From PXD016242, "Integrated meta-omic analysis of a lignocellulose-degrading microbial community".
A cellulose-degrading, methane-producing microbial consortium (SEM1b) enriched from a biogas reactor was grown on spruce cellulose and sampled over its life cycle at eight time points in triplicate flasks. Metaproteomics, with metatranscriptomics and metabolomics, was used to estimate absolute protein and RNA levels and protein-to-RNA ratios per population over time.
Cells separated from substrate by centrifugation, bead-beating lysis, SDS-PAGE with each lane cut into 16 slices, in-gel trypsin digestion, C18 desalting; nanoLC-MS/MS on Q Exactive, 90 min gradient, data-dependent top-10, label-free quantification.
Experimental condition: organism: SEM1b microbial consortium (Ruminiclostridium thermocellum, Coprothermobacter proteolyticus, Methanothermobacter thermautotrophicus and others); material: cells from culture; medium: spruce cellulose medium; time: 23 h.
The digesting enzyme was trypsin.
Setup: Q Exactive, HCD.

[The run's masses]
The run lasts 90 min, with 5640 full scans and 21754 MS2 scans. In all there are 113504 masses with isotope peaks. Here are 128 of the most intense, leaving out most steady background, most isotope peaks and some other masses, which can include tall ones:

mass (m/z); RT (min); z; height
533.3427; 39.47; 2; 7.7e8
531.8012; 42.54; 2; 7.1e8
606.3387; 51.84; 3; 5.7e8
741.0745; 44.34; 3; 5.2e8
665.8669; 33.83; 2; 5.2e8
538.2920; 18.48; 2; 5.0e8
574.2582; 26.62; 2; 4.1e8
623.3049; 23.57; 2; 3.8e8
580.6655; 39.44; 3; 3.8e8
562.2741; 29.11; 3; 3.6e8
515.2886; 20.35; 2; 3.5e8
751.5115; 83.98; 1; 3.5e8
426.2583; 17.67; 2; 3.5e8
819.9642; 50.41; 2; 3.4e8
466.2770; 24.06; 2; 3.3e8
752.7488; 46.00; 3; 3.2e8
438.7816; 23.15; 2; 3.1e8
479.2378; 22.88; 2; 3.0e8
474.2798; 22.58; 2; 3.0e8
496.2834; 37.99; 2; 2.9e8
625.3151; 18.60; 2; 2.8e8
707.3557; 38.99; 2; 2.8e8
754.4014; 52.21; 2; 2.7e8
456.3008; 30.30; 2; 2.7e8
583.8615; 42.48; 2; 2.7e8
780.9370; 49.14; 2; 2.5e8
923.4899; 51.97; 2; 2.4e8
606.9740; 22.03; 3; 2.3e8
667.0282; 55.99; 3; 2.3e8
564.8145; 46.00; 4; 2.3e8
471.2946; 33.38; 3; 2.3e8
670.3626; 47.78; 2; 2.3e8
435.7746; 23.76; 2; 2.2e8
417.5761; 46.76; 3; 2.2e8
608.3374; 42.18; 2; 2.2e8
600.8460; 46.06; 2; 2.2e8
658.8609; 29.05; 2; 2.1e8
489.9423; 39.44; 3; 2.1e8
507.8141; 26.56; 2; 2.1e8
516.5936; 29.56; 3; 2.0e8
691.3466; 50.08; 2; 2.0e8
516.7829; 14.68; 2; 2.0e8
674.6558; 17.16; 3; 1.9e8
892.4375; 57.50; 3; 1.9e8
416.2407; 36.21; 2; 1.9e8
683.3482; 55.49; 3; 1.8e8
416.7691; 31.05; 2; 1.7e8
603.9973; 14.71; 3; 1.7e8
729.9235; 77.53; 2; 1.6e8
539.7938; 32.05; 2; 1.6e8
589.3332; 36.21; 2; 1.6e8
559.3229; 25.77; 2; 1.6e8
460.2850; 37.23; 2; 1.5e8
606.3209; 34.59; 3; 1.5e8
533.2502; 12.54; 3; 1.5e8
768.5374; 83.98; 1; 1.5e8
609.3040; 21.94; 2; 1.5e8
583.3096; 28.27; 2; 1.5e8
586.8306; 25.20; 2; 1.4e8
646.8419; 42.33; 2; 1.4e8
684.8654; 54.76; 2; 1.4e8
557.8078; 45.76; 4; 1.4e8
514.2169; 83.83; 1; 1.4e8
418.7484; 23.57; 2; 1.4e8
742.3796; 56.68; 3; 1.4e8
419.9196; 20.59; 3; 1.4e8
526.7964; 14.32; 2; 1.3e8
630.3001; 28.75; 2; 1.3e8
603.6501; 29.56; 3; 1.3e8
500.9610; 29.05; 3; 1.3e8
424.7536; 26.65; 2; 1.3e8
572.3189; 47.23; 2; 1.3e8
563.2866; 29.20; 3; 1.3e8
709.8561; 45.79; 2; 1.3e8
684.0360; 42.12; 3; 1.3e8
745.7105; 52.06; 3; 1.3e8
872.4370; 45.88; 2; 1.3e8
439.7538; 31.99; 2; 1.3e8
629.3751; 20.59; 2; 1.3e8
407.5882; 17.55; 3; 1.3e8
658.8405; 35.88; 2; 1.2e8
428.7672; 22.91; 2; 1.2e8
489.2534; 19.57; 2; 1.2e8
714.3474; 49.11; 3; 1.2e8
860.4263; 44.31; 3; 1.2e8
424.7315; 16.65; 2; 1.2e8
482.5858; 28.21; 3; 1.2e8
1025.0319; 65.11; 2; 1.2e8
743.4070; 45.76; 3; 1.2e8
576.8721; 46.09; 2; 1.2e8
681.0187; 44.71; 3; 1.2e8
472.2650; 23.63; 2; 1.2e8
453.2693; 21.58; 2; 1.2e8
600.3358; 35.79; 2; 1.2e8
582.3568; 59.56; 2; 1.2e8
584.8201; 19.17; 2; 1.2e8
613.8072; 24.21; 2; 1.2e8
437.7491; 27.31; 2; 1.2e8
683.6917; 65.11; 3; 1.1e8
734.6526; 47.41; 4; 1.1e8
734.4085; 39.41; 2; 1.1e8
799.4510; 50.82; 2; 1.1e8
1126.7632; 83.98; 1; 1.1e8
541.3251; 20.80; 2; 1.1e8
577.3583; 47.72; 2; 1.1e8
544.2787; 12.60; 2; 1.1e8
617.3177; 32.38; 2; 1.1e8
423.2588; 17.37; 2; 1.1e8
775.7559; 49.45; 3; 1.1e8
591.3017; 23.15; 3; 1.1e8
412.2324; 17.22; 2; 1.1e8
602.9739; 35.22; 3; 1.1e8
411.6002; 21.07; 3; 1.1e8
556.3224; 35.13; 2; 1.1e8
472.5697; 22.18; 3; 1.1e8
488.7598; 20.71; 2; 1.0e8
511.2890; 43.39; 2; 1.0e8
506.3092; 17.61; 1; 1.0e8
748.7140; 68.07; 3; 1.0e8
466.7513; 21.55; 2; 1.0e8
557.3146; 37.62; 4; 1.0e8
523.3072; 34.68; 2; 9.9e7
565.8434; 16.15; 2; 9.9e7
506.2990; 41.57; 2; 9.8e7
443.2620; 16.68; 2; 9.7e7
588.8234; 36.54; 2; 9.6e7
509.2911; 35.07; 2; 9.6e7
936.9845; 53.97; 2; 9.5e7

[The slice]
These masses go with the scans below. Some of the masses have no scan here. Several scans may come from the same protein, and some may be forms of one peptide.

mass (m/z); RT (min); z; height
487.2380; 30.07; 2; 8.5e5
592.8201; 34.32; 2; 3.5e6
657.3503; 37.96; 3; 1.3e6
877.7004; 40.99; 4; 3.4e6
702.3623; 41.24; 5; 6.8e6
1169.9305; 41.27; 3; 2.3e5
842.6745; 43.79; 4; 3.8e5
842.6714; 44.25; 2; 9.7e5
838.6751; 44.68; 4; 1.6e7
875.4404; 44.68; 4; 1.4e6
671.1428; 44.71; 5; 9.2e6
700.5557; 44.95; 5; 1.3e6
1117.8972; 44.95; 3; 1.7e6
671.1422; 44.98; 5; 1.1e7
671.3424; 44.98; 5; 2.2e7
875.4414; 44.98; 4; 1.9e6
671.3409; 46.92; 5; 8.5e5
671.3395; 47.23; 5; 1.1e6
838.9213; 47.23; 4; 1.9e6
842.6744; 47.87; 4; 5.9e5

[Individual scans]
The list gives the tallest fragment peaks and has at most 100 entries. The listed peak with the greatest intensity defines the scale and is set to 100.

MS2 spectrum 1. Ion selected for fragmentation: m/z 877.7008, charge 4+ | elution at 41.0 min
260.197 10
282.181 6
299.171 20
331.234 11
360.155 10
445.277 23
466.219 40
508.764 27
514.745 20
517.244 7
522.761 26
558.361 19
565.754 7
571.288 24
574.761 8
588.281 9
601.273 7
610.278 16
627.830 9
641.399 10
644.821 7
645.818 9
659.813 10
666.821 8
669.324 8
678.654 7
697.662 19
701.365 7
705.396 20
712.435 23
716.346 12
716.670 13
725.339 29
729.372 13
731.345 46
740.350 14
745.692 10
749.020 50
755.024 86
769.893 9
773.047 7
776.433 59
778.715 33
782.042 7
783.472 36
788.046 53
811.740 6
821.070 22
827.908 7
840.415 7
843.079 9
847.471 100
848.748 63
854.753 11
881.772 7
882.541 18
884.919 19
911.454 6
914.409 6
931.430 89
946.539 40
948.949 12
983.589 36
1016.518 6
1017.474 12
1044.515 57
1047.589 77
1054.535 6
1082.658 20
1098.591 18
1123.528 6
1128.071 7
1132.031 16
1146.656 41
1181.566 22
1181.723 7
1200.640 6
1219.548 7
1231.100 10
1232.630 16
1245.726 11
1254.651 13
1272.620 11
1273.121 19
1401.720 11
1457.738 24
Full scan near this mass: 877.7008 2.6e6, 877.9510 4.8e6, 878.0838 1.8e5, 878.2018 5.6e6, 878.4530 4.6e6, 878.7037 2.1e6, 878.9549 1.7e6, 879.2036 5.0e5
Assignment: RLKEEC(cam)DIPIFHDDQHGTAVVTVAAM(ox)INALK
Certainty: confident
From: Malic protein NAD-binding protein (Cthe_0344, A3DCA3, Acetivibrio thermocellus)
Assigned peaks: y2+ = 260.197; y3+ = 331.234; y4+ = 445.277; y5+ = 558.361; y6+ = 705.396; y7+ = 776.433; y8+ = 847.471; y9+ = 946.539; y10+ = 1047.589; y11+ = 1146.656; y12+ = 1245.726; y23++ = 1232.630; b7+ = 931.430; b7++ = 466.219; b8+ = 1044.515; b8++ = 522.761; b9++ = 571.288; b10+ = 1254.651; b10++ = 627.830; b11+ = 1401.720; b11++ = 701.365; b12++ = 769.893; b14++ = 884.919; b15++ = 948.949; b16++ = 1017.474; b16+++ = 678.654; b17+++ = 697.662; b18+++ = 731.345; b19++ = 1132.031; b19+++ = 755.024; b20++ = 1181.566; b20+++ = 788.046; b21++ = 1231.100; b21+++ = 821.070; b22+++ = 854.753; b24+++ = 911.454; y6-CH4SO+ = 641.399; y7-CH4SO+ = 712.435; y8-CH4SO+ = 783.472; y9-CH4SO+ = 882.541; y10-CH4SO+ = 983.589; y11-CH4SO+ = 1082.658; y12-CH4SO+ = 1181.723; y23-CH4SO++ = 1200.640; b7-NH3+ = 914.409; b19-NH3++ = 1123.528; b22-H2O++ = 1272.620; b22-NH3++ = 1273.121; a8+ = 1016.518; INA internal = 299.171

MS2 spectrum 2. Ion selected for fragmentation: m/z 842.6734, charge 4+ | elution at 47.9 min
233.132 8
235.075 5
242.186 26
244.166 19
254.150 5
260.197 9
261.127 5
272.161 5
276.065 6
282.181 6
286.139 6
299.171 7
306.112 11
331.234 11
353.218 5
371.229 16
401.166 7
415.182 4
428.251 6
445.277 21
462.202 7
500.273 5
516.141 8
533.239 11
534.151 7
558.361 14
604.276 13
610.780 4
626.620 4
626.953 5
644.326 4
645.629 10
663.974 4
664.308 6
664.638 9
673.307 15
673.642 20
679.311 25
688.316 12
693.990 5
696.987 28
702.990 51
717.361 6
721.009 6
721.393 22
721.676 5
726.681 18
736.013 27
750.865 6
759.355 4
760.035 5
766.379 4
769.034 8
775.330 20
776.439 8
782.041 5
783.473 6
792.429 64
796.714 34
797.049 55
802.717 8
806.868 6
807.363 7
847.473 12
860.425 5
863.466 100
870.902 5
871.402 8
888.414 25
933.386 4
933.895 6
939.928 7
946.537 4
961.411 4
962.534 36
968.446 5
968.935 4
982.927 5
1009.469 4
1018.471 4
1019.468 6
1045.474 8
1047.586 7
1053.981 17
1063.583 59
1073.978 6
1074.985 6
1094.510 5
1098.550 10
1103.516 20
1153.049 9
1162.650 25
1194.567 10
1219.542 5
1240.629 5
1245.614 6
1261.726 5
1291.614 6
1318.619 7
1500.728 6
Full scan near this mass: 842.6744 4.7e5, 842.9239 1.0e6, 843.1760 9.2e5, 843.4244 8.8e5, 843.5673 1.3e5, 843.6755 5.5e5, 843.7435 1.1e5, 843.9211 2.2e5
Compared with scan 1, this peptide measures about 140.11 Da lighter. The peaks in common include that scan's y2+, y3+, y4+ and y5+.
Assignment: LKEEC(cam)DIPIFHDDQHGTAVVTVAAM(diox)INALK
Certainty: fairly confident
From: Malic protein NAD-binding protein (Cthe_0344, A3DCA3, Acetivibrio thermocellus)
Assigned peaks: y2+ = 260.197; y3+ = 331.234; y4+ = 445.277; y5+ = 558.361; y6+ = 721.393; y7+ = 792.429; y8+ = 863.466; y9+ = 962.534; y10+ = 1063.583; y11+ = 1162.650; y12+ = 1261.726; y23++ = 1240.629; b2+ = 242.186; b3+ = 371.229; b4+ = 500.273; b6+ = 775.330; b7+ = 888.414; b9+ = 1098.550; b10+ = 1245.614; b13++ = 806.868; b14++ = 870.902; b15+++ = 626.620; b16+++ = 645.629; b17++ = 1018.471; b17+++ = 679.311; b18++ = 1053.981; b18+++ = 702.990; b19++ = 1103.516; b19+++ = 736.013; b20++ = 1153.049; b20+++ = 769.034; b21+++ = 802.717; y4-NH3+ = 428.251; b3-H2O+ = 353.218; b8-NH3+ = 968.446; b18-NH3++ = 1045.474; b19-H2O++ = 1094.510; b21-H2O++ = 1194.567; AM(diox) internal = 235.075; TAV-H2O internal = 254.150; TAV internal = 272.161; C(cam)D internal = 276.065; INA internal = 299.171; AAM(diox) internal = 306.112; AM(diox)IN internal = 462.202; EEC(cam)D internal = 534.151; b15+++ M+1 = 626.953; b13++ M+1 = 807.363; b14++ M+1 = 871.402

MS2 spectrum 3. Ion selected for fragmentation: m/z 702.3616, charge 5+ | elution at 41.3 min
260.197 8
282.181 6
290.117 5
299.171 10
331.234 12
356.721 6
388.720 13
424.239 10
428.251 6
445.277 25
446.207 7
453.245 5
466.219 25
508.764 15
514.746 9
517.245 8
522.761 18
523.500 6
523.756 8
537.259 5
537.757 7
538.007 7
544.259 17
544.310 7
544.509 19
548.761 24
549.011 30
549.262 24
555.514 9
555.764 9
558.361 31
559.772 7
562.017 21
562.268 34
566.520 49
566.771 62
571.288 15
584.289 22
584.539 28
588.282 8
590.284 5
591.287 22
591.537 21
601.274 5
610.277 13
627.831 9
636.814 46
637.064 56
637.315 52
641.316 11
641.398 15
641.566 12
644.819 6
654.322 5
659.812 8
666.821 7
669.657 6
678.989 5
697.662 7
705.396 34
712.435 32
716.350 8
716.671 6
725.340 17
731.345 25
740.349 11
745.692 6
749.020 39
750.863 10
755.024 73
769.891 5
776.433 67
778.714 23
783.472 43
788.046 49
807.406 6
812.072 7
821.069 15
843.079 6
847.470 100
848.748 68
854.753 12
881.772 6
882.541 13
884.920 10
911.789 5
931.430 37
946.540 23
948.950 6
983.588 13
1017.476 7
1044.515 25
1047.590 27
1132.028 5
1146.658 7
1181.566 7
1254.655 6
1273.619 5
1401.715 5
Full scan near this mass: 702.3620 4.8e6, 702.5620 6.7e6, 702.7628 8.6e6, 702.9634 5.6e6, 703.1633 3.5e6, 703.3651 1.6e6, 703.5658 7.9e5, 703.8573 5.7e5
The same neutral mass as scan 1, in a different charge state and at about the same time. Recurring here: scan 1's y4+, y5+, y6+, y7+, y8+, y9+, y10+ and y11+.
Assignment: RLKEEC(cam)DIPIFHDDQHGTAVVTVAAM(ox)INALK
Certainty: confident
From: Malic protein NAD-binding protein (Cthe_0344, A3DCA3, Acetivibrio thermocellus)
Assigned peaks: y2+ = 260.197; y3+ = 331.234; y4+ = 445.277; y5+ = 558.361; y6+ = 705.396; y7+ = 776.433; y7++ = 388.720; y8+ = 847.470; y8++ = 424.239; y9+ = 946.540; y10+ = 1047.590; y11+ = 1146.658; b7+ = 931.430; b7++ = 466.219; b8+ = 1044.515; b8++ = 522.761; b9++ = 571.288; b10+ = 1254.655; b10++ = 627.831; b11+ = 1401.715; b12++ = 769.891; b14++ = 884.920; b14+++ = 590.284; b15++ = 948.950; b16++ = 1017.476; b17+++ = 697.662; b18+++ = 731.345; b19++ = 1132.028; b19+++ = 755.024; b20++ = 1181.566; b20+++ = 788.046; b21+++ = 821.069; b22+++ = 854.753; y4-NH3+ = 428.251; y6-CH4SO+ = 641.398; y7-CH4SO+ = 712.435; y7-CH4SO++ = 356.721; y8-CH4SO+ = 783.472; y9-CH4SO+ = 882.541; y10-CH4SO+ = 983.588; AAM(ox) internal = 290.117; INA internal = 299.171; AM(ox)IN internal = 446.207

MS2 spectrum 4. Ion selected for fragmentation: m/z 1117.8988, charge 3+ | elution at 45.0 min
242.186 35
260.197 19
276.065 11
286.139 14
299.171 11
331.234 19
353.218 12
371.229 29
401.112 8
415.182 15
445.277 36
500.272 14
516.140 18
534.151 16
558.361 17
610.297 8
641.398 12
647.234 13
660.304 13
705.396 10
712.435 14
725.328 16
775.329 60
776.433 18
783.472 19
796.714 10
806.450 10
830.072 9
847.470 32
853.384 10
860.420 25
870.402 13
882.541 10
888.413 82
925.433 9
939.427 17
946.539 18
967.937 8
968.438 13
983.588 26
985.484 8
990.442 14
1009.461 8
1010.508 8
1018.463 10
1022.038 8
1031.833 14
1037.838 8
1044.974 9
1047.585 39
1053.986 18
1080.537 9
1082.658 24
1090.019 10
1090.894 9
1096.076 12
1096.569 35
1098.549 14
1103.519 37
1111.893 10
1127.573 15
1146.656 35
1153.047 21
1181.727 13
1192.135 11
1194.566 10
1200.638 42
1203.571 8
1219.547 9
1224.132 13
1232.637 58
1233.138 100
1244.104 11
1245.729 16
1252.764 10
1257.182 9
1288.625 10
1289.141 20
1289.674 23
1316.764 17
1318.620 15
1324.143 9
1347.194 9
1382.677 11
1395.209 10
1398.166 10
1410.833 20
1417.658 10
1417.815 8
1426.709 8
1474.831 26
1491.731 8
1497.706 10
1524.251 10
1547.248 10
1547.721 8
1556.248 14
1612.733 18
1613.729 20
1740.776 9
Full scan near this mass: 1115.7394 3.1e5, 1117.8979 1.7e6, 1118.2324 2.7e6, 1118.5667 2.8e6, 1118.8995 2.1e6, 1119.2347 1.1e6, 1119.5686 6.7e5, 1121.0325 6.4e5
Compared with scan 3, this peptide measures about 156.10 Da lighter. The peaks in common include that scan's y4+, y5+, y6+, y7+, y8+, y9+, y10+ and y11+. Moved by the same mass, divided by the ion's charge: that scan's b7+ to 775.329 (b6+ here), b8+ to 888.413 (b7+ here), b10+ to 1098.549 (b9+ here), b16++ to 939.427 (b15++ here), b19++ to 1053.986 (b18++ here).
Assignment: LKEEC(cam)DIPIFHDDQHGTAVVTVAAM(ox)INALK
Certainty: confident
From: Malic protein NAD-binding protein (Cthe_0344, A3DCA3, Acetivibrio thermocellus)
Assigned peaks: y2+ = 260.197; y3+ = 331.234; y4+ = 445.277; y5+ = 558.361; y6+ = 705.396; y7+ = 776.433; y8+ = 847.470; y9+ = 946.539; y10+ = 1047.585; y11+ = 1146.656; y12+ = 1245.729; y13+ = 1316.764; y14+ = 1417.815; y15+ = 1474.831; y16++ = 806.450; y21++ = 1127.573; y23++ = 1232.637; y26++ = 1426.709; b2+ = 242.186; b3+ = 371.229; b4+ = 500.272; b5+ = 660.304; b6+ = 775.329; b7+ = 888.413; b9+ = 1098.549; b11+ = 1382.677; b12+ = 1497.706; b13+ = 1612.733; b14+ = 1740.776; b15++ = 939.427; b16++ = 967.937; b17++ = 1018.463; b18++ = 1053.986; b19++ = 1103.519; b20++ = 1153.047; b21++ = 1203.571; b23++ = 1288.625; b24++ = 1324.143; y6-CH4SO+ = 641.398; y7-CH4SO+ = 712.435; y8-CH4SO+ = 783.472; y9-CH4SO+ = 882.541; y10-CH4SO+ = 983.588; y11-CH4SO+ = 1082.658; y12-CH4SO+ = 1181.727; y13-CH4SO+ = 1252.764; y15-CH4SO+ = 1410.833; y23-CH4SO++ = 1200.638; y23-NH3++ = 1224.132; y28-NH3++ = 1547.248; b3-H2O+ = 353.218; b7-H2O+ = 870.402; b8-NH3+ = 968.438; b9-H2O+ = 1080.537; b17-H2O++ = 1009.461; b18-H2O++ = 1044.974; b21-H2O++ = 1194.566; b22-H2O++ = 1244.104; a7+ = 860.420; p-CH4SO+++ = 1096.569; p-H2O+++ = 1111.893; C(cam)D internal = 276.065; INA internal = 299.171; EEC(cam)D internal = 534.151; PIFHD internal = 610.297; PIFHDD internal = 725.328; y23++ M+1 = 1233.138; b13+ M+1 = 1613.729

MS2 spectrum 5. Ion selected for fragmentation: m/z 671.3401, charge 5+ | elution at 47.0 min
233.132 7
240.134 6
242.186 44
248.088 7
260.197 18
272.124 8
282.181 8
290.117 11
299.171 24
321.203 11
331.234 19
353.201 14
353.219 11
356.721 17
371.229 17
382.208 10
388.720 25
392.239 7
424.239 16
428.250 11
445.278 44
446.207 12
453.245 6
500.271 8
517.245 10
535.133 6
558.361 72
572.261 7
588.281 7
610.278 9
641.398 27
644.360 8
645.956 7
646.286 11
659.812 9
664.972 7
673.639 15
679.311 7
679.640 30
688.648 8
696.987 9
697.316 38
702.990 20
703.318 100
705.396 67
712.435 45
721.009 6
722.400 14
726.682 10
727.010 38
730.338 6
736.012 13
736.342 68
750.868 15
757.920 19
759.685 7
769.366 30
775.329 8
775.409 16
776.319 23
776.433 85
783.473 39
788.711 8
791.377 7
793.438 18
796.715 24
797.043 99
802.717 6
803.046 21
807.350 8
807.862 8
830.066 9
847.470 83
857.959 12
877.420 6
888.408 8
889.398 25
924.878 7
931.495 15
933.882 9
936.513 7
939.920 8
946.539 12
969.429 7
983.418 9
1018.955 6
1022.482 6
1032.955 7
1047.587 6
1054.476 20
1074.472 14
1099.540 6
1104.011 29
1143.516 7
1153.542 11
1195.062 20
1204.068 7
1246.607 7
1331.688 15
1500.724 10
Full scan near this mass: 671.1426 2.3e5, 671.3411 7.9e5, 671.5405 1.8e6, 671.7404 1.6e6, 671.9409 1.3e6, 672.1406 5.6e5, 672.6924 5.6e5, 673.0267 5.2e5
Assignment: unidentified

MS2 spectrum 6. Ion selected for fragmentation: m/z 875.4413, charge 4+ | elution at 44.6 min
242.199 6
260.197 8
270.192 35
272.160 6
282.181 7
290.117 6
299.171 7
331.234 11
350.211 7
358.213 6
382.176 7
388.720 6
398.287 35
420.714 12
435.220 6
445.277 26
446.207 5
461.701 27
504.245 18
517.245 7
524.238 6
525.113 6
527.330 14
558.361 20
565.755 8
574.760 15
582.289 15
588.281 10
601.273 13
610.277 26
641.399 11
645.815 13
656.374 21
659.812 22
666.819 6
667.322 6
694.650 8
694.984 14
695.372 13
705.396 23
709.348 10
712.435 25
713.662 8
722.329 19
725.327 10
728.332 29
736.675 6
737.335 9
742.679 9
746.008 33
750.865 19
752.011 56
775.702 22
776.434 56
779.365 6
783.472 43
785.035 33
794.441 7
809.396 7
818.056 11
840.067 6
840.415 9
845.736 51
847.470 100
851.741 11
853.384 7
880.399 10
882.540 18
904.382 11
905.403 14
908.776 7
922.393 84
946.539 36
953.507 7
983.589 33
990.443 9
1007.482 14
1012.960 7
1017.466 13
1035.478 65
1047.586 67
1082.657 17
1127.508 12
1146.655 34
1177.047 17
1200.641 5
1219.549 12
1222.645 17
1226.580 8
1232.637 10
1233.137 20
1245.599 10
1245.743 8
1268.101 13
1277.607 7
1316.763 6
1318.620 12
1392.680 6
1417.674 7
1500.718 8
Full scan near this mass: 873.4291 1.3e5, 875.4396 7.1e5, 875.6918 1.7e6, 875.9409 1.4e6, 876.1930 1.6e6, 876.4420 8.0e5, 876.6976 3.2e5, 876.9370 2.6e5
Compared with scan 3, the neutral mass is about 9.04 Da lighter. Recurring here: that scan's y5+, y6+, y7+, y7++, y8+, y9+, y10+ and y11+. Shifted by that mass, divided by the ion's charge: that scan's b7+ to 922.393, b7++ to 461.701, b8+ to 1035.478, b11+ to 1392.680, b14++ to 880.399.
Assignment: RLKEEC(triox)DIPIFHDDQHGTAVVTVAAM(ox)INALK
Certainty: fairly confident
From: Malic protein NAD-binding protein (Cthe_0344, A3DCA3, Acetivibrio thermocellus)
Assigned peaks: y2+ = 260.197; y3+ = 331.234; y4+ = 445.277; y5+ = 558.361; y6+ = 705.396; y7+ = 776.434; y7++ = 388.720; y8+ = 847.470; y9+ = 946.539; y10+ = 1047.586; y11+ = 1146.655; y13+ = 1316.763; y23++ = 1232.637; b2+ = 270.192; b3+ = 398.287; b4+ = 527.330; b5+ = 656.374; b7+ = 922.393; b7++ = 461.701; b8+ = 1035.478; b11+ = 1392.680; b14++ = 880.399; b16++ = 1012.960; b17+++ = 694.650; b18+++ = 728.332; b19++ = 1127.508; b19+++ = 752.011; b20++ = 1177.047; b20+++ = 785.035; b21++ = 1226.580; b21+++ = 818.056; b22+++ = 851.741; y6-CH4SO+ = 641.399; y7-CH4SO+ = 712.435; y8-CH4SO+ = 783.472; y9-CH4SO+ = 882.540; y10-CH4SO+ = 983.589; y11-CH4SO+ = 1082.657; y23-CH4SO++ = 1200.641; b7-H2O+ = 904.382; b8-H2O+ = 1017.466; b22-H2O++ = 1268.101; a2+ = 242.199; a8+ = 1007.482; TAV internal = 272.160; AAM(ox) internal = 290.117; INA internal = 299.171; PIF internal = 358.213; AM(ox)IN internal = 446.207; EEC(triox)D internal = 525.113; PIFHDD internal = 725.327; b17+++ M+1 = 694.984; y23++ M+1 = 1233.137

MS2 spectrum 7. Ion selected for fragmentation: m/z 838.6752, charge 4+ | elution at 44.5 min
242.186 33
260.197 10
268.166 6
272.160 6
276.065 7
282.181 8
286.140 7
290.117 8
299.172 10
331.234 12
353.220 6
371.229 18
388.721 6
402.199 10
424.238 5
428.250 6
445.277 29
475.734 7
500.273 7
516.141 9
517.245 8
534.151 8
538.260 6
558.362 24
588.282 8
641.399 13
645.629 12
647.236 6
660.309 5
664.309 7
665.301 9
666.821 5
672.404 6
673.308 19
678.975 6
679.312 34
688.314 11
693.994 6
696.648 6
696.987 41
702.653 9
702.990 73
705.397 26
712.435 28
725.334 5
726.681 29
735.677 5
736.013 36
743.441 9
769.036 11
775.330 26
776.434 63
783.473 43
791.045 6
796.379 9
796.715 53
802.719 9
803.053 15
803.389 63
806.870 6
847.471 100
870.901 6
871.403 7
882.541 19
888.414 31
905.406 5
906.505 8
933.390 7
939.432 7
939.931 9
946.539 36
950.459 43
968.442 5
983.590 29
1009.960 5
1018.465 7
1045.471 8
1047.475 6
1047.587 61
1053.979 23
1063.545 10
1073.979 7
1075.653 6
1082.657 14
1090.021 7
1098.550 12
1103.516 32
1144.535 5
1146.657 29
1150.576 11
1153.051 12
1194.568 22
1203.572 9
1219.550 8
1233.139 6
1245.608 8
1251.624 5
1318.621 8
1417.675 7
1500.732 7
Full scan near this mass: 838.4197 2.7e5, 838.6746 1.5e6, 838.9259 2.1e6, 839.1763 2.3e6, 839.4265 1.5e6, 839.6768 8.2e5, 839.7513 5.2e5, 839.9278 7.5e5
The same neutral mass as scan 4, in a different charge state and at about the same time. The peaks in common include scan 4's y4+, y5+, y6+, y7+, y8+, y9+, y10+ and y11+.
Assignment: LKEEC(cam)DIPIFHDDQHGTAVVTVAAM(ox)INALK
Certainty: confident
From: Malic protein NAD-binding protein (Cthe_0344, A3DCA3, Acetivibrio thermocellus)
Assigned peaks: y2+ = 260.197; y3+ = 331.234; y4+ = 445.277; y5+ = 558.362; y6+ = 705.397; y7+ = 776.434; y7++ = 388.721; y8+ = 847.471; y8++ = 424.238; y9+ = 946.539; y10+ = 1047.587; y11+ = 1146.657; b2+ = 242.186; b3+ = 371.229; b4+ = 500.273; b5+ = 660.309; b6+ = 775.330; b7+ = 888.414; b9+ = 1098.550; b13++ = 806.870; b14++ = 870.901; b15++ = 939.432; b16+++ = 645.629; b17++ = 1018.465; b17+++ = 679.312; b18++ = 1053.979; b18+++ = 702.990; b19++ = 1103.516; b19+++ = 736.013; b20++ = 1153.051; b20+++ = 769.036; b21++ = 1203.572; b21+++ = 802.719; y4-NH3+ = 428.250; y6-CH4SO+ = 641.399; y7-CH4SO+ = 712.435; y8-CH4SO+ = 783.473; y9-CH4SO+ = 882.541; y10-CH4SO+ = 983.590; y11-CH4SO+ = 1082.657; b3-H2O+ = 353.220; b8-NH3+ = 968.442; b18-NH3++ = 1045.471; b20-NH3++ = 1144.535; b21-H2O++ = 1194.568; TAV internal = 272.160; C(cam)D internal = 276.065; AAM(ox) internal = 290.117; INA internal = 299.172; EEC(cam)D internal = 534.151; b21+++ M+1 = 803.053; b14++ M+1 = 871.403; b15++ M+1 = 939.931

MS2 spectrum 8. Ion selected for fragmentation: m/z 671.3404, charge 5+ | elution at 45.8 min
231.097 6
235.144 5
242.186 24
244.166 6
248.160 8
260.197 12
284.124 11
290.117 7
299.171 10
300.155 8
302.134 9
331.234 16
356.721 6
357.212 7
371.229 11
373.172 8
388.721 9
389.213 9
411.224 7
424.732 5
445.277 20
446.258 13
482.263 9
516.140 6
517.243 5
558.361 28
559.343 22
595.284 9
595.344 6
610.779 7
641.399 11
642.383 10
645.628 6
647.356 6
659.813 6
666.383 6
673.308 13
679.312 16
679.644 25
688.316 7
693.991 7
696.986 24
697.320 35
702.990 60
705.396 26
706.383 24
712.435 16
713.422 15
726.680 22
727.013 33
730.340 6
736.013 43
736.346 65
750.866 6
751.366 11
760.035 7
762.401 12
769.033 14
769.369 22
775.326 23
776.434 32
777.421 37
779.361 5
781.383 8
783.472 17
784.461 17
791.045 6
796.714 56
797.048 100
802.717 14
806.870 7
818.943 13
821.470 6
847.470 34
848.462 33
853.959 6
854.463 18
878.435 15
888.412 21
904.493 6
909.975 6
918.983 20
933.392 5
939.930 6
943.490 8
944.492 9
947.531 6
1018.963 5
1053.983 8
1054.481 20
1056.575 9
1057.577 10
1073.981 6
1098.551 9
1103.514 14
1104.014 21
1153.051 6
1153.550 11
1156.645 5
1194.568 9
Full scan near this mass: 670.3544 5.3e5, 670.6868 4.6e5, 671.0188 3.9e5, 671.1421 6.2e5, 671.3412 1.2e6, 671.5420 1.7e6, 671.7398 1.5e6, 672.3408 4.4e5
Assignment: LKEEC(cam)DIPIFHDDQHGTAVVTVAAM(ox)IN(deam)ALK
Certainty: tentative
Other possibilities: LKEEC(cam)DIPIFHDDQHGTAVVTVAAM(ox)INALK as its M+1 isotope (doubtful); LKEEC(cam)DIPIFHDDQ(deam)HGTAVVTVAAM(ox)INALK (doubtful)
From: Malic protein NAD-binding protein (Cthe_0344, A3DCA3, Acetivibrio thermocellus)
Assigned peaks (best match): y2+ = 260.197; y3+ = 331.234; y4+ = 446.258; y5+ = 559.343; y6+ = 706.383; y7+ = 777.421; y7++ = 389.213; y8+ = 848.462; y8++ = 424.732; y9+ = 947.531; b2+ = 242.186; b3+ = 371.229; b6+ = 775.326; b7+ = 888.412; b9+ = 1098.551; b13++ = 806.870; b16+++ = 645.628; b17+++ = 679.312; b18++ = 1053.983; b18+++ = 702.990; b19++ = 1103.514; b19+++ = 736.013; b20++ = 1153.051; b20+++ = 769.033; b21+++ = 802.717; y6-CH4SO+ = 642.383; y7-CH4SO+ = 713.422; y7-CH4SO++ = 357.212; y8-CH4SO+ = 784.461; b4-H2O+ = 482.263; b21-H2O++ = 1194.568; AAM(ox) internal = 290.117; IN(deam)A internal = 300.155; b17+++ M+1 = 679.644; b19+++ M+1 = 736.346; b20+++ M+1 = 769.369; b18++ M+1 = 1054.481; b19++ M+1 = 1104.014; b20++ M+1 = 1153.550

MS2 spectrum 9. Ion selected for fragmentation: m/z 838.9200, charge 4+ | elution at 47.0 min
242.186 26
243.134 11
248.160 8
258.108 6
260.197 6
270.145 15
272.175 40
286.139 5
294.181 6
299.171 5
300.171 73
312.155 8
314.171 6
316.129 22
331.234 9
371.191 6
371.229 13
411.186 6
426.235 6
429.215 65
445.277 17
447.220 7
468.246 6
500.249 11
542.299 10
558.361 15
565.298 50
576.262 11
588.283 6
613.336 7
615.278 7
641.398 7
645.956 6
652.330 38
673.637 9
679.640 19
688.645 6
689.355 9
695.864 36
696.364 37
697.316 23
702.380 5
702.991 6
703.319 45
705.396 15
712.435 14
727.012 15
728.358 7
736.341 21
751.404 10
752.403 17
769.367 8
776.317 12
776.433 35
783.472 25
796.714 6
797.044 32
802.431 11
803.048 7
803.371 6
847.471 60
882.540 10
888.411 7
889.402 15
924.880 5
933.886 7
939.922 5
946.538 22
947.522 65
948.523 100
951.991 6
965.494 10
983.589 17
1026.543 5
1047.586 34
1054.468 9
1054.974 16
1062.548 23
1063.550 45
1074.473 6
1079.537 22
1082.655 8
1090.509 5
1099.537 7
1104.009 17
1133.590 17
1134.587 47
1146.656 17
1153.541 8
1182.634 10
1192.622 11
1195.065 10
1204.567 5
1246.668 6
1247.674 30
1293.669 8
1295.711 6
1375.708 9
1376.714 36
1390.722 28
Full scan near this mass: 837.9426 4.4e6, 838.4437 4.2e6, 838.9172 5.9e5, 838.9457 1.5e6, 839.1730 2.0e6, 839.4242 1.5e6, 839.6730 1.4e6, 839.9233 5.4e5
Assignment: not identified

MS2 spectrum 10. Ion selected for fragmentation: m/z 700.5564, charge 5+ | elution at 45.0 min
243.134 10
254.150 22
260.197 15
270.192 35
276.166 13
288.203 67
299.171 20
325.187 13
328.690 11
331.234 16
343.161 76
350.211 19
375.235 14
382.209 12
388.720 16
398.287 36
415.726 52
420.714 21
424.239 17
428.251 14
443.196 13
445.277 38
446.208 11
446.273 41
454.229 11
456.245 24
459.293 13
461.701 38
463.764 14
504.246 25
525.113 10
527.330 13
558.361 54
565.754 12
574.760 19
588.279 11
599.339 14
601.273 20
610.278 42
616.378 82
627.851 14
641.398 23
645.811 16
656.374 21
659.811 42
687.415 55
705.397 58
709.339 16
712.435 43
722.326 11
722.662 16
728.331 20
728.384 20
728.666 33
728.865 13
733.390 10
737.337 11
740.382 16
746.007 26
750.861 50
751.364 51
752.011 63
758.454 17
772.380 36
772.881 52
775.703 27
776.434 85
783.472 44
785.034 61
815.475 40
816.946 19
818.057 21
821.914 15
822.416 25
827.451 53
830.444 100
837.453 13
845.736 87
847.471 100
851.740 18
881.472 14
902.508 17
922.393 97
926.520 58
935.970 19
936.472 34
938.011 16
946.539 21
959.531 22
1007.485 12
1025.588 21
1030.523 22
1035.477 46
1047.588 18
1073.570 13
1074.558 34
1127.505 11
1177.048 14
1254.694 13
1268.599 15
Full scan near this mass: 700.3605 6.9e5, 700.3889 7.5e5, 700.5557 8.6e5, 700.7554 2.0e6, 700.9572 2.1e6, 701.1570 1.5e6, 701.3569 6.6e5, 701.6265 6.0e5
The same neutral mass as scan 6, at another charge and at about the same time. Shared peaks include that scan's y4+, y5+, y6+, y7+, y7++, y8+, y9+ and y10+.
Assignment: RLKEEC(triox)DIPIFHDDQHGTAVVTVAAM(ox)INALK
Certainty: fairly confident
From: Malic protein NAD-binding protein (Cthe_0344, A3DCA3, Acetivibrio thermocellus)
Assigned peaks: y2+ = 260.197; y3+ = 331.234; y4+ = 445.277; y5+ = 558.361; y6+ = 705.397; y7+ = 776.434; y7++ = 388.720; y8+ = 847.471; y8++ = 424.239; y9+ = 946.539; y10+ = 1047.588; b2+ = 270.192; b3+ = 398.287; b4+ = 527.330; b5+ = 656.374; b5++ = 328.690; b7+ = 922.393; b7++ = 461.701; b8+ = 1035.477; b18+++ = 728.331; b19++ = 1127.505; b19+++ = 752.011; b20++ = 1177.048; b20+++ = 785.034; b21+++ = 818.057; b22+++ = 851.740; y4-NH3+ = 428.251; y6-CH4SO+ = 641.398; y7-CH4SO+ = 712.435; y8-CH4SO+ = 783.472; y8-NH3+ = 830.444; y8-NH3++ = 415.726; b22-NH3++ = 1268.599; a8+ = 1007.485; INA internal = 299.171; AM(ox)IN internal = 446.208; EEC(triox)D internal = 525.113; b18+++ M+1 = 728.666

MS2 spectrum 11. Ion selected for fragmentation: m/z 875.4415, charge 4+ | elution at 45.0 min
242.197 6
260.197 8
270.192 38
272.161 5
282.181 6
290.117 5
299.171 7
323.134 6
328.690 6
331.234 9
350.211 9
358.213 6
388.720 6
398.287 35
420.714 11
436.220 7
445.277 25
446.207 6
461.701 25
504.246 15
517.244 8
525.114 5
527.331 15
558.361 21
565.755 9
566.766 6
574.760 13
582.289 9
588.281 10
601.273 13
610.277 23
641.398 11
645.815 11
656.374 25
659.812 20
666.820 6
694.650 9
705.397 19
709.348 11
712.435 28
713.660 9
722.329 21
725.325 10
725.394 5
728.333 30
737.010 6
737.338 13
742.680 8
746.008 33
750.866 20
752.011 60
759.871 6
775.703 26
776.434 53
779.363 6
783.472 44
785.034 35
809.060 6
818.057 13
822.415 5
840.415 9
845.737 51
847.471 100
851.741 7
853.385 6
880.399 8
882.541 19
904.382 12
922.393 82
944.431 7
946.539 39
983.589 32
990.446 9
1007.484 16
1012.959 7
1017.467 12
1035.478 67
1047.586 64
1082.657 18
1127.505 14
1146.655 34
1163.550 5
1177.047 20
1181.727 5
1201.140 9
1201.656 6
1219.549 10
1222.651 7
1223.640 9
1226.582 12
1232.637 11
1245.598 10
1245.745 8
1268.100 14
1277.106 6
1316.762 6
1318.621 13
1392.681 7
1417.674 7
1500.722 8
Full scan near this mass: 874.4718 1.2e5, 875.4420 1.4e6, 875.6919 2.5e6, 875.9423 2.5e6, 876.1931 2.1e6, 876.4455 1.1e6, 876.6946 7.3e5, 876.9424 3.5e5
The same precursor as scan 6 and at about the same time. The peaks in common include scan 6's y7+, y7++, y8+, y9+, y10+, y11+, y13+ and y23++.
Assignment: RLKEEC(triox)DIPIFHDDQHGTAVVTVAAM(ox)INALK
Certainty: fairly confident
From: Malic protein NAD-binding protein (Cthe_0344, A3DCA3, Acetivibrio thermocellus)
Assigned peaks: y2+ = 260.197; y3+ = 331.234; y4+ = 445.277; y5+ = 558.361; y6+ = 705.397; y7+ = 776.434; y7++ = 388.720; y8+ = 847.471; y9+ = 946.539; y10+ = 1047.586; y11+ = 1146.655; y13+ = 1316.762; y23++ = 1232.637; b2+ = 270.192; b3+ = 398.287; b4+ = 527.331; b5+ = 656.374; b5++ = 328.690; b7+ = 922.393; b7++ = 461.701; b8+ = 1035.478; b9++ = 566.766; b11+ = 1392.681; b14++ = 880.399; b15++ = 944.431; b16++ = 1012.959; b17+++ = 694.650; b18+++ = 728.333; b19++ = 1127.505; b19+++ = 752.011; b20++ = 1177.047; b20+++ = 785.034; b21++ = 1226.582; b21+++ = 818.057; b22++ = 1277.106; b22+++ = 851.741; y6-CH4SO+ = 641.398; y7-CH4SO+ = 712.435; y8-CH4SO+ = 783.472; y9-CH4SO+ = 882.541; y10-CH4SO+ = 983.589; y11-CH4SO+ = 1082.657; y12-CH4SO+ = 1181.727; y23-H2O++ = 1223.640; b7-H2O+ = 904.382; b8-H2O+ = 1017.467; b22-H2O++ = 1268.100; a2+ = 242.197; a8+ = 1007.484; TAV internal = 272.161; AAM(ox) internal = 290.117; INA internal = 299.171; PIF internal = 358.213; AM(ox)IN internal = 446.207; EEC(triox)D internal = 525.114; PIFHDD internal = 725.325

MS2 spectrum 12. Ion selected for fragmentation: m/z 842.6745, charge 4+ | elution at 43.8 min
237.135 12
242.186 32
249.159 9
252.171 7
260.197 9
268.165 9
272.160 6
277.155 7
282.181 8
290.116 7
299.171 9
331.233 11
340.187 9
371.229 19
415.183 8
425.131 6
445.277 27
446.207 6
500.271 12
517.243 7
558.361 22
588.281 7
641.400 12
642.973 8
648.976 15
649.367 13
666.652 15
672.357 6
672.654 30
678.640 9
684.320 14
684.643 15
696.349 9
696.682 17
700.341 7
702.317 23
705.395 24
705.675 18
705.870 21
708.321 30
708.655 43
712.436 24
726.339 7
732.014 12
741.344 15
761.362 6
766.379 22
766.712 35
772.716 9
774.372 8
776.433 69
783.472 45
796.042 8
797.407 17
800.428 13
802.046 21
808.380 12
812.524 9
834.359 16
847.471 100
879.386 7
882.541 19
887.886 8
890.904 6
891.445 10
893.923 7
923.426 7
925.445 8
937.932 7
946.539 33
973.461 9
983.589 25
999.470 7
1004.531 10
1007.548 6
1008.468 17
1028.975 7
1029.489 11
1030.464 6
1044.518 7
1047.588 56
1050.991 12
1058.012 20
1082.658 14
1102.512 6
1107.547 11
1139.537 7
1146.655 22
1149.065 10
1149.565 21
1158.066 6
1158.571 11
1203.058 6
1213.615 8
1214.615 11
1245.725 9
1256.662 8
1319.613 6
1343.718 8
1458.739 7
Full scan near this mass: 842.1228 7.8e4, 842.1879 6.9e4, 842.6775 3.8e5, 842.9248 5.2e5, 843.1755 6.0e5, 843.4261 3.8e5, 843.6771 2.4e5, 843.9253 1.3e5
Assignment: LKEEC(cam)DIPIFH(ox)DDQHGTAVVTVAAM(ox)INALK
Certainty: doubtful
Other possibilities: LKEEC(cam)DIPIFHDDQH(ox)GTAVVTVAAM(ox)INALK (doubtful); LKEEC(cam)DIP(ox)IFHDDQHGTAVVTVAAM(ox)INALK (doubtful)
From: Malic protein NAD-binding protein (Cthe_0344, A3DCA3, Acetivibrio thermocellus), if the peptide is right
Assigned peaks (best match): y2+ = 260.197; y3+ = 331.233; y4+ = 445.277; y5+ = 558.361; y6+ = 705.395; y7+ = 776.433; y8+ = 847.471; y9+ = 946.539; y10+ = 1047.588; y11+ = 1146.655; y12+ = 1245.725; b2+ = 242.186; b3+ = 371.229; b4+ = 500.271; b17+++ = 684.643; b18+++ = 708.321; b19+++ = 741.344; b20+++ = 774.372; y6-CH4SO+ = 641.400; y7-CH4SO+ = 712.436; y8-CH4SO+ = 783.472; y9-CH4SO+ = 882.541; y10-CH4SO+ = 983.589; y11-CH4SO+ = 1082.658; b19-H2O++ = 1102.512; b21-NH3++ = 1203.058; TAV internal = 272.160; AAM(ox) internal = 290.116; INA internal = 299.171; AM(ox)IN internal = 446.207; b18+++ M+1 = 708.655

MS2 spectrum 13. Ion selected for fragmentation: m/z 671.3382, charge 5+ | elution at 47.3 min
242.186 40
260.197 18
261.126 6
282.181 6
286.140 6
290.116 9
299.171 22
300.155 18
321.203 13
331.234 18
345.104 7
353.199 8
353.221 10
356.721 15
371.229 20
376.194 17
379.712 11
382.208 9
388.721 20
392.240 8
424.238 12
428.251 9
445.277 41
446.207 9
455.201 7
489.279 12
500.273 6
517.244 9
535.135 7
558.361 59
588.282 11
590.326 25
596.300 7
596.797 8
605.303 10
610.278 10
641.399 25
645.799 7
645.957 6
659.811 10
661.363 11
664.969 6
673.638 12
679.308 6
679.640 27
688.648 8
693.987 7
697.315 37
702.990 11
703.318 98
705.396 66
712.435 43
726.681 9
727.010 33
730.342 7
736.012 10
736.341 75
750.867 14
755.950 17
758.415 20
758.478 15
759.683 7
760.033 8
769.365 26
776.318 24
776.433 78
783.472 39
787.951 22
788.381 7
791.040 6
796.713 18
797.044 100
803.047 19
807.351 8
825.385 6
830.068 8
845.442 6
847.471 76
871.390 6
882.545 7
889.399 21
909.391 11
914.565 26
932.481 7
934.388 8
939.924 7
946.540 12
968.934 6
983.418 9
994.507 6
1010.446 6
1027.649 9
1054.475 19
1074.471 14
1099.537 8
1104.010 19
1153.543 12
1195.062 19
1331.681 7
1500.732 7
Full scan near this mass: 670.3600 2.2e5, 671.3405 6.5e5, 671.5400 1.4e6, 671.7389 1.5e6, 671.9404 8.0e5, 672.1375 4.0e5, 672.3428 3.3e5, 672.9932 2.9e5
Assignment: not identified

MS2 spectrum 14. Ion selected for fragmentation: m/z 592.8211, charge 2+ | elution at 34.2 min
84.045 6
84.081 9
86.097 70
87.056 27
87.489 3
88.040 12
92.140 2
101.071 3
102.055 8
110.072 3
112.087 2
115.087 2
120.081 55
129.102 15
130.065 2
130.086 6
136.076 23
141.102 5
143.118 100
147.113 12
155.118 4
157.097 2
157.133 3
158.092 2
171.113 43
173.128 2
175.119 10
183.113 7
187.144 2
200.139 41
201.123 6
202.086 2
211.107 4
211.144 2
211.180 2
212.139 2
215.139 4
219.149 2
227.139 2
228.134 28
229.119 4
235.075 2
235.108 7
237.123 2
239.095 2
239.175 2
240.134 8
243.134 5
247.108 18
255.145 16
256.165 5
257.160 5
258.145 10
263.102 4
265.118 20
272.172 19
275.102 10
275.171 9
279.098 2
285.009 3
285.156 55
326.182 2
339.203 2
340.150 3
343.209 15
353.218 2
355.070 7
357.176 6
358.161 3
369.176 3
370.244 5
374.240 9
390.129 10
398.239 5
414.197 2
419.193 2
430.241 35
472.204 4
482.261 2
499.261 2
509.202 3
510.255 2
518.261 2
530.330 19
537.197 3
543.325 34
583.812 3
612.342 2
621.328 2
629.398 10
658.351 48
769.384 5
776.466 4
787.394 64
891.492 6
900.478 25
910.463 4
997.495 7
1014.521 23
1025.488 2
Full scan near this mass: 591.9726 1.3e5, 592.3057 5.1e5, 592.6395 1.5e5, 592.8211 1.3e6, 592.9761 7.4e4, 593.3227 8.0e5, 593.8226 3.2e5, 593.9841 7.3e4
Assignment: GINLEDISAPR
Certainty: confident
From: Malic protein NAD-binding protein (Cthe_0344, A3DCA3, Acetivibrio thermocellus)
Assigned peaks: y1+ = 175.119; y2+ = 272.172; y3+ = 343.209; y4+ = 430.241; y5+ = 543.325; y6+ = 658.351; y7+ = 787.394; y8+ = 900.478; y9+ = 1014.521; b2+ = 171.113; b3+ = 285.156; b4+ = 398.239; y1-NH3+ = 158.092; y2-NH3+ = 255.145; y3-NH3+ = 326.182; y7-H2O+ = 769.384; y9-NH3+ = 997.495; b5-NH3+ = 510.255; a2+ = 143.118; a3+ = 257.160; a4+ = 370.244; p-H2O++ = 583.812; IS-CO internal = 173.128; IS-H2O internal = 183.113; IN-CO internal = 200.139; IS internal = 201.123; LE-CO internal = 215.139; IN internal = 228.134; DI internal = 229.119; LE internal = 243.134; LED-H2O internal = 340.150; NLE internal = 357.176; LED internal = 358.161; NLED internal = 472.204; imm E-H2O = 84.045; imm L/I = 86.097; imm N = 87.056; imm D = 88.040; imm E = 102.055; imm R-NH3 = 112.087

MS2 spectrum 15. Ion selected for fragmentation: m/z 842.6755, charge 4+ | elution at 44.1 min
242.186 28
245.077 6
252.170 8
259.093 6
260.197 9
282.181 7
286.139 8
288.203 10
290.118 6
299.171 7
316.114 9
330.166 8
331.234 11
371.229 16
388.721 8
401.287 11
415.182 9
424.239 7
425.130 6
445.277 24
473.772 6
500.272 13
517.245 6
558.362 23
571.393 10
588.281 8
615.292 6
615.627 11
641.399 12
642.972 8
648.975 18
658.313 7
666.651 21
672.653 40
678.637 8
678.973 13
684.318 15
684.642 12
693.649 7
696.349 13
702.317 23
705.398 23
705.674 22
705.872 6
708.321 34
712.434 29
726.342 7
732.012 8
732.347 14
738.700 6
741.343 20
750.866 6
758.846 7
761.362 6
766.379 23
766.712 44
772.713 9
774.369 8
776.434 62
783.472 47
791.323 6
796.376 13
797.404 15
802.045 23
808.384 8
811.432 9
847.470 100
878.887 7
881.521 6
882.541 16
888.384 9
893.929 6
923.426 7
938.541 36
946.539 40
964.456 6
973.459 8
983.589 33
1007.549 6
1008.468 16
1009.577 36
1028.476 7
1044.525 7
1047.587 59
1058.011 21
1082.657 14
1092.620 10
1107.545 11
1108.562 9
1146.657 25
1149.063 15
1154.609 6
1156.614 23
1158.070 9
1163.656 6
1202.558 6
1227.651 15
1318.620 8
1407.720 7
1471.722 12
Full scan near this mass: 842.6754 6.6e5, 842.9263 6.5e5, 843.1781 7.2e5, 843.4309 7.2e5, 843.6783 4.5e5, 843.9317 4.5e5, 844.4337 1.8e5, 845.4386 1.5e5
Assignment: LKEEC(cam)DIPIFH(ox)DDQHGTAVVTVAAM(ox)INALK
Certainty: doubtful
Other possibilities: LKEEC(cam)DIP(ox)IFHDDQHGTAVVTVAAM(ox)INALK (doubtful); LKEEC(cam)DIPIFHDDQH(ox)GTAVVTVAAM(ox)INALK (doubtful)
From: Malic protein NAD-binding protein (Cthe_0344, A3DCA3, Acetivibrio thermocellus), if the peptide is right
Assigned peaks (best match): y2+ = 260.197; y3+ = 331.234; y4+ = 445.277; y5+ = 558.362; y6+ = 705.398; y7+ = 776.434; y7++ = 388.721; y8+ = 847.470; y8++ = 424.239; y9+ = 946.539; y9++ = 473.772; y10+ = 1047.587; y11+ = 1146.657; b2+ = 242.186; b3+ = 371.229; b4+ = 500.272; b17+++ = 684.642; b18+++ = 708.321; b19+++ = 741.343; b20+++ = 774.369; y6-CH4SO+ = 641.399; y7-CH4SO+ = 712.434; y8-CH4SO+ = 783.472; y9-CH4SO+ = 882.541; y10-CH4SO+ = 983.589; y11-CH4SO+ = 1082.657; b21-H2O++ = 1202.558; AAM(ox) internal = 290.118; INA internal = 299.171

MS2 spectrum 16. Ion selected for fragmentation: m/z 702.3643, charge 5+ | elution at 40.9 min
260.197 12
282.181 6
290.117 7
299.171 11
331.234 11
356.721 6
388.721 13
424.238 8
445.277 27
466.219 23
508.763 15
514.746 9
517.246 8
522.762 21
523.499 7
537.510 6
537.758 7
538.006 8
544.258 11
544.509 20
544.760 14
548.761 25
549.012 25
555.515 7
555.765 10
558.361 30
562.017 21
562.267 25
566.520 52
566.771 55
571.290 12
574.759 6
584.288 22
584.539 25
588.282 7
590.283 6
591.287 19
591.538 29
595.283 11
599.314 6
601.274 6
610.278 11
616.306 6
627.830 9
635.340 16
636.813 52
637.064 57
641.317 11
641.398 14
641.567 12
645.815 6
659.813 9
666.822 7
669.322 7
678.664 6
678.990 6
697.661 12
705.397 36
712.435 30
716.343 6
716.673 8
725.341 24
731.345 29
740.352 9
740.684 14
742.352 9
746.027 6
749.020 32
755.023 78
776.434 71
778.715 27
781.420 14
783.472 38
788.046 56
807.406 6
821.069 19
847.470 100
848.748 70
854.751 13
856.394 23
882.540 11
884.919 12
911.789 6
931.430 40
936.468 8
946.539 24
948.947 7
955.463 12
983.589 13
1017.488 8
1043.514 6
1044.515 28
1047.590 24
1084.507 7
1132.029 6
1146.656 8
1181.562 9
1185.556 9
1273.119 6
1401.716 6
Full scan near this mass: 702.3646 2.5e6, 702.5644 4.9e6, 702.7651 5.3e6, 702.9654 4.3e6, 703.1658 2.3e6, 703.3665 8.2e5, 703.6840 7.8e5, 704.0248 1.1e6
The same neutral mass as scan 1, at another charge and at about the same time. Shared peaks include that scan's y4+, y5+, y6+, y7+, y8+, y9+, y10+ and y11+.
Assignment: RLKEEC(cam)DIPIFHDDQHGTAVVTVAAM(ox)INALK
Certainty: confident
From: Malic protein NAD-binding protein (Cthe_0344, A3DCA3, Acetivibrio thermocellus)
Assigned peaks: y2+ = 260.197; y3+ = 331.234; y4+ = 445.277; y5+ = 558.361; y6+ = 705.397; y7+ = 776.434; y7++ = 388.721; y8+ = 847.470; y8++ = 424.238; y9+ = 946.539; y10+ = 1047.590; y11+ = 1146.656; b7+ = 931.430; b7++ = 466.219; b8+ = 1044.515; b8++ = 522.762; b9++ = 571.290; b10++ = 627.830; b11+ = 1401.716; b14++ = 884.919; b14+++ = 590.283; b15++ = 948.947; b16++ = 1017.488; b17+++ = 697.661; b18+++ = 731.345; b19++ = 1132.029; b19+++ = 755.023; b20++ = 1181.562; b20+++ = 788.046; b21+++ = 821.069; b22+++ = 854.751; y6-CH4SO+ = 641.398; y7-CH4SO+ = 712.435; y7-CH4SO++ = 356.721; y8-CH4SO+ = 783.472; y9-CH4SO+ = 882.540; y10-CH4SO+ = 983.589; b22-NH3++ = 1273.119; AAM(ox) internal = 290.117; INA internal = 299.171
Apparently also in the isolation window: AFTEVNFSGFER (2+, m/z 702.34): y5+ = 595.283; y6+ = 742.352; y7+ = 856.394; y8+ = 955.463; y9+ = 1084.507; y10+ = 1185.556

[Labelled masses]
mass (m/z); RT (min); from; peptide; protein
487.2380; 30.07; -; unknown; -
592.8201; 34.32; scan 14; GINLEDISAPR; Malic protein NAD-binding protein (A3DCA3)
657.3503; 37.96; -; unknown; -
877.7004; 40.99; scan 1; RLKEEC(cam)DIPIFHDDQHGTAVVTVAAM(ox)INALK; Malic protein NAD-binding protein (A3DCA3)
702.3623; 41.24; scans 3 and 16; RLKEEC(cam)DIPIFHDDQHGTAVVTVAAM(ox)INALK; Malic protein NAD-binding protein (A3DCA3)
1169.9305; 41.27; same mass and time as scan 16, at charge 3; RLKEEC(cam)DIPIFHDDQHGTAVVTVAAM(ox)INALK; Malic protein NAD-binding protein (A3DCA3)
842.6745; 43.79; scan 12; LKEEC(cam)DIPIFH(ox)DDQHGTAVVTVAAM(ox)INALK (only a guess); Malic protein NAD-binding protein (A3DCA3), if the peptide is right
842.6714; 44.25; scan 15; LKEEC(cam)DIPIFH(ox)DDQHGTAVVTVAAM(ox)INALK (only a guess); Malic protein NAD-binding protein (A3DCA3), if the peptide is right
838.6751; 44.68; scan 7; LKEEC(cam)DIPIFHDDQHGTAVVTVAAM(ox)INALK; Malic protein NAD-binding protein (A3DCA3)
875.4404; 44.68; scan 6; RLKEEC(triox)DIPIFHDDQHGTAVVTVAAM(ox)INALK; Malic protein NAD-binding protein (A3DCA3)
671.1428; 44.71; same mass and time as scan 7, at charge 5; LKEEC(cam)DIPIFHDDQHGTAVVTVAAM(ox)INALK; Malic protein NAD-binding protein (A3DCA3)
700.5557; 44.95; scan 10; RLKEEC(triox)DIPIFHDDQHGTAVVTVAAM(ox)INALK; Malic protein NAD-binding protein (A3DCA3)
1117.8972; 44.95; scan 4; LKEEC(cam)DIPIFHDDQHGTAVVTVAAM(ox)INALK; Malic protein NAD-binding protein (A3DCA3)
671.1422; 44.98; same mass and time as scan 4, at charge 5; LKEEC(cam)DIPIFHDDQHGTAVVTVAAM(ox)INALK; Malic protein NAD-binding protein (A3DCA3)
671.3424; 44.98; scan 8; LKEEC(cam)DIPIFHDDQHGTAVVTVAAM(ox)IN(deam)ALK (modification uncertain); Malic protein NAD-binding protein (A3DCA3)
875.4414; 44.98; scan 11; RLKEEC(triox)DIPIFHDDQHGTAVVTVAAM(ox)INALK; Malic protein NAD-binding protein (A3DCA3)
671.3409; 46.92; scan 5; unknown; -
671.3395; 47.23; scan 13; unknown; -
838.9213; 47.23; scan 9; unknown; -
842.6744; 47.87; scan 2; LKEEC(cam)DIPIFHDDQHGTAVVTVAAM(diox)INALK; Malic protein NAD-binding protein (A3DCA3)

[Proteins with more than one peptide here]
- Scans 1, 2, 3, 4, 6, 7, 8, 10, 11, 14 and 16: 3 peptides of Malic protein NAD-binding protein (Cthe_0344, A3DCA3, Acetivibrio thermocellus). These scans cover residues 129-139 and 146-176 of its 390 residues. Scans 12 and 15 may belong here too.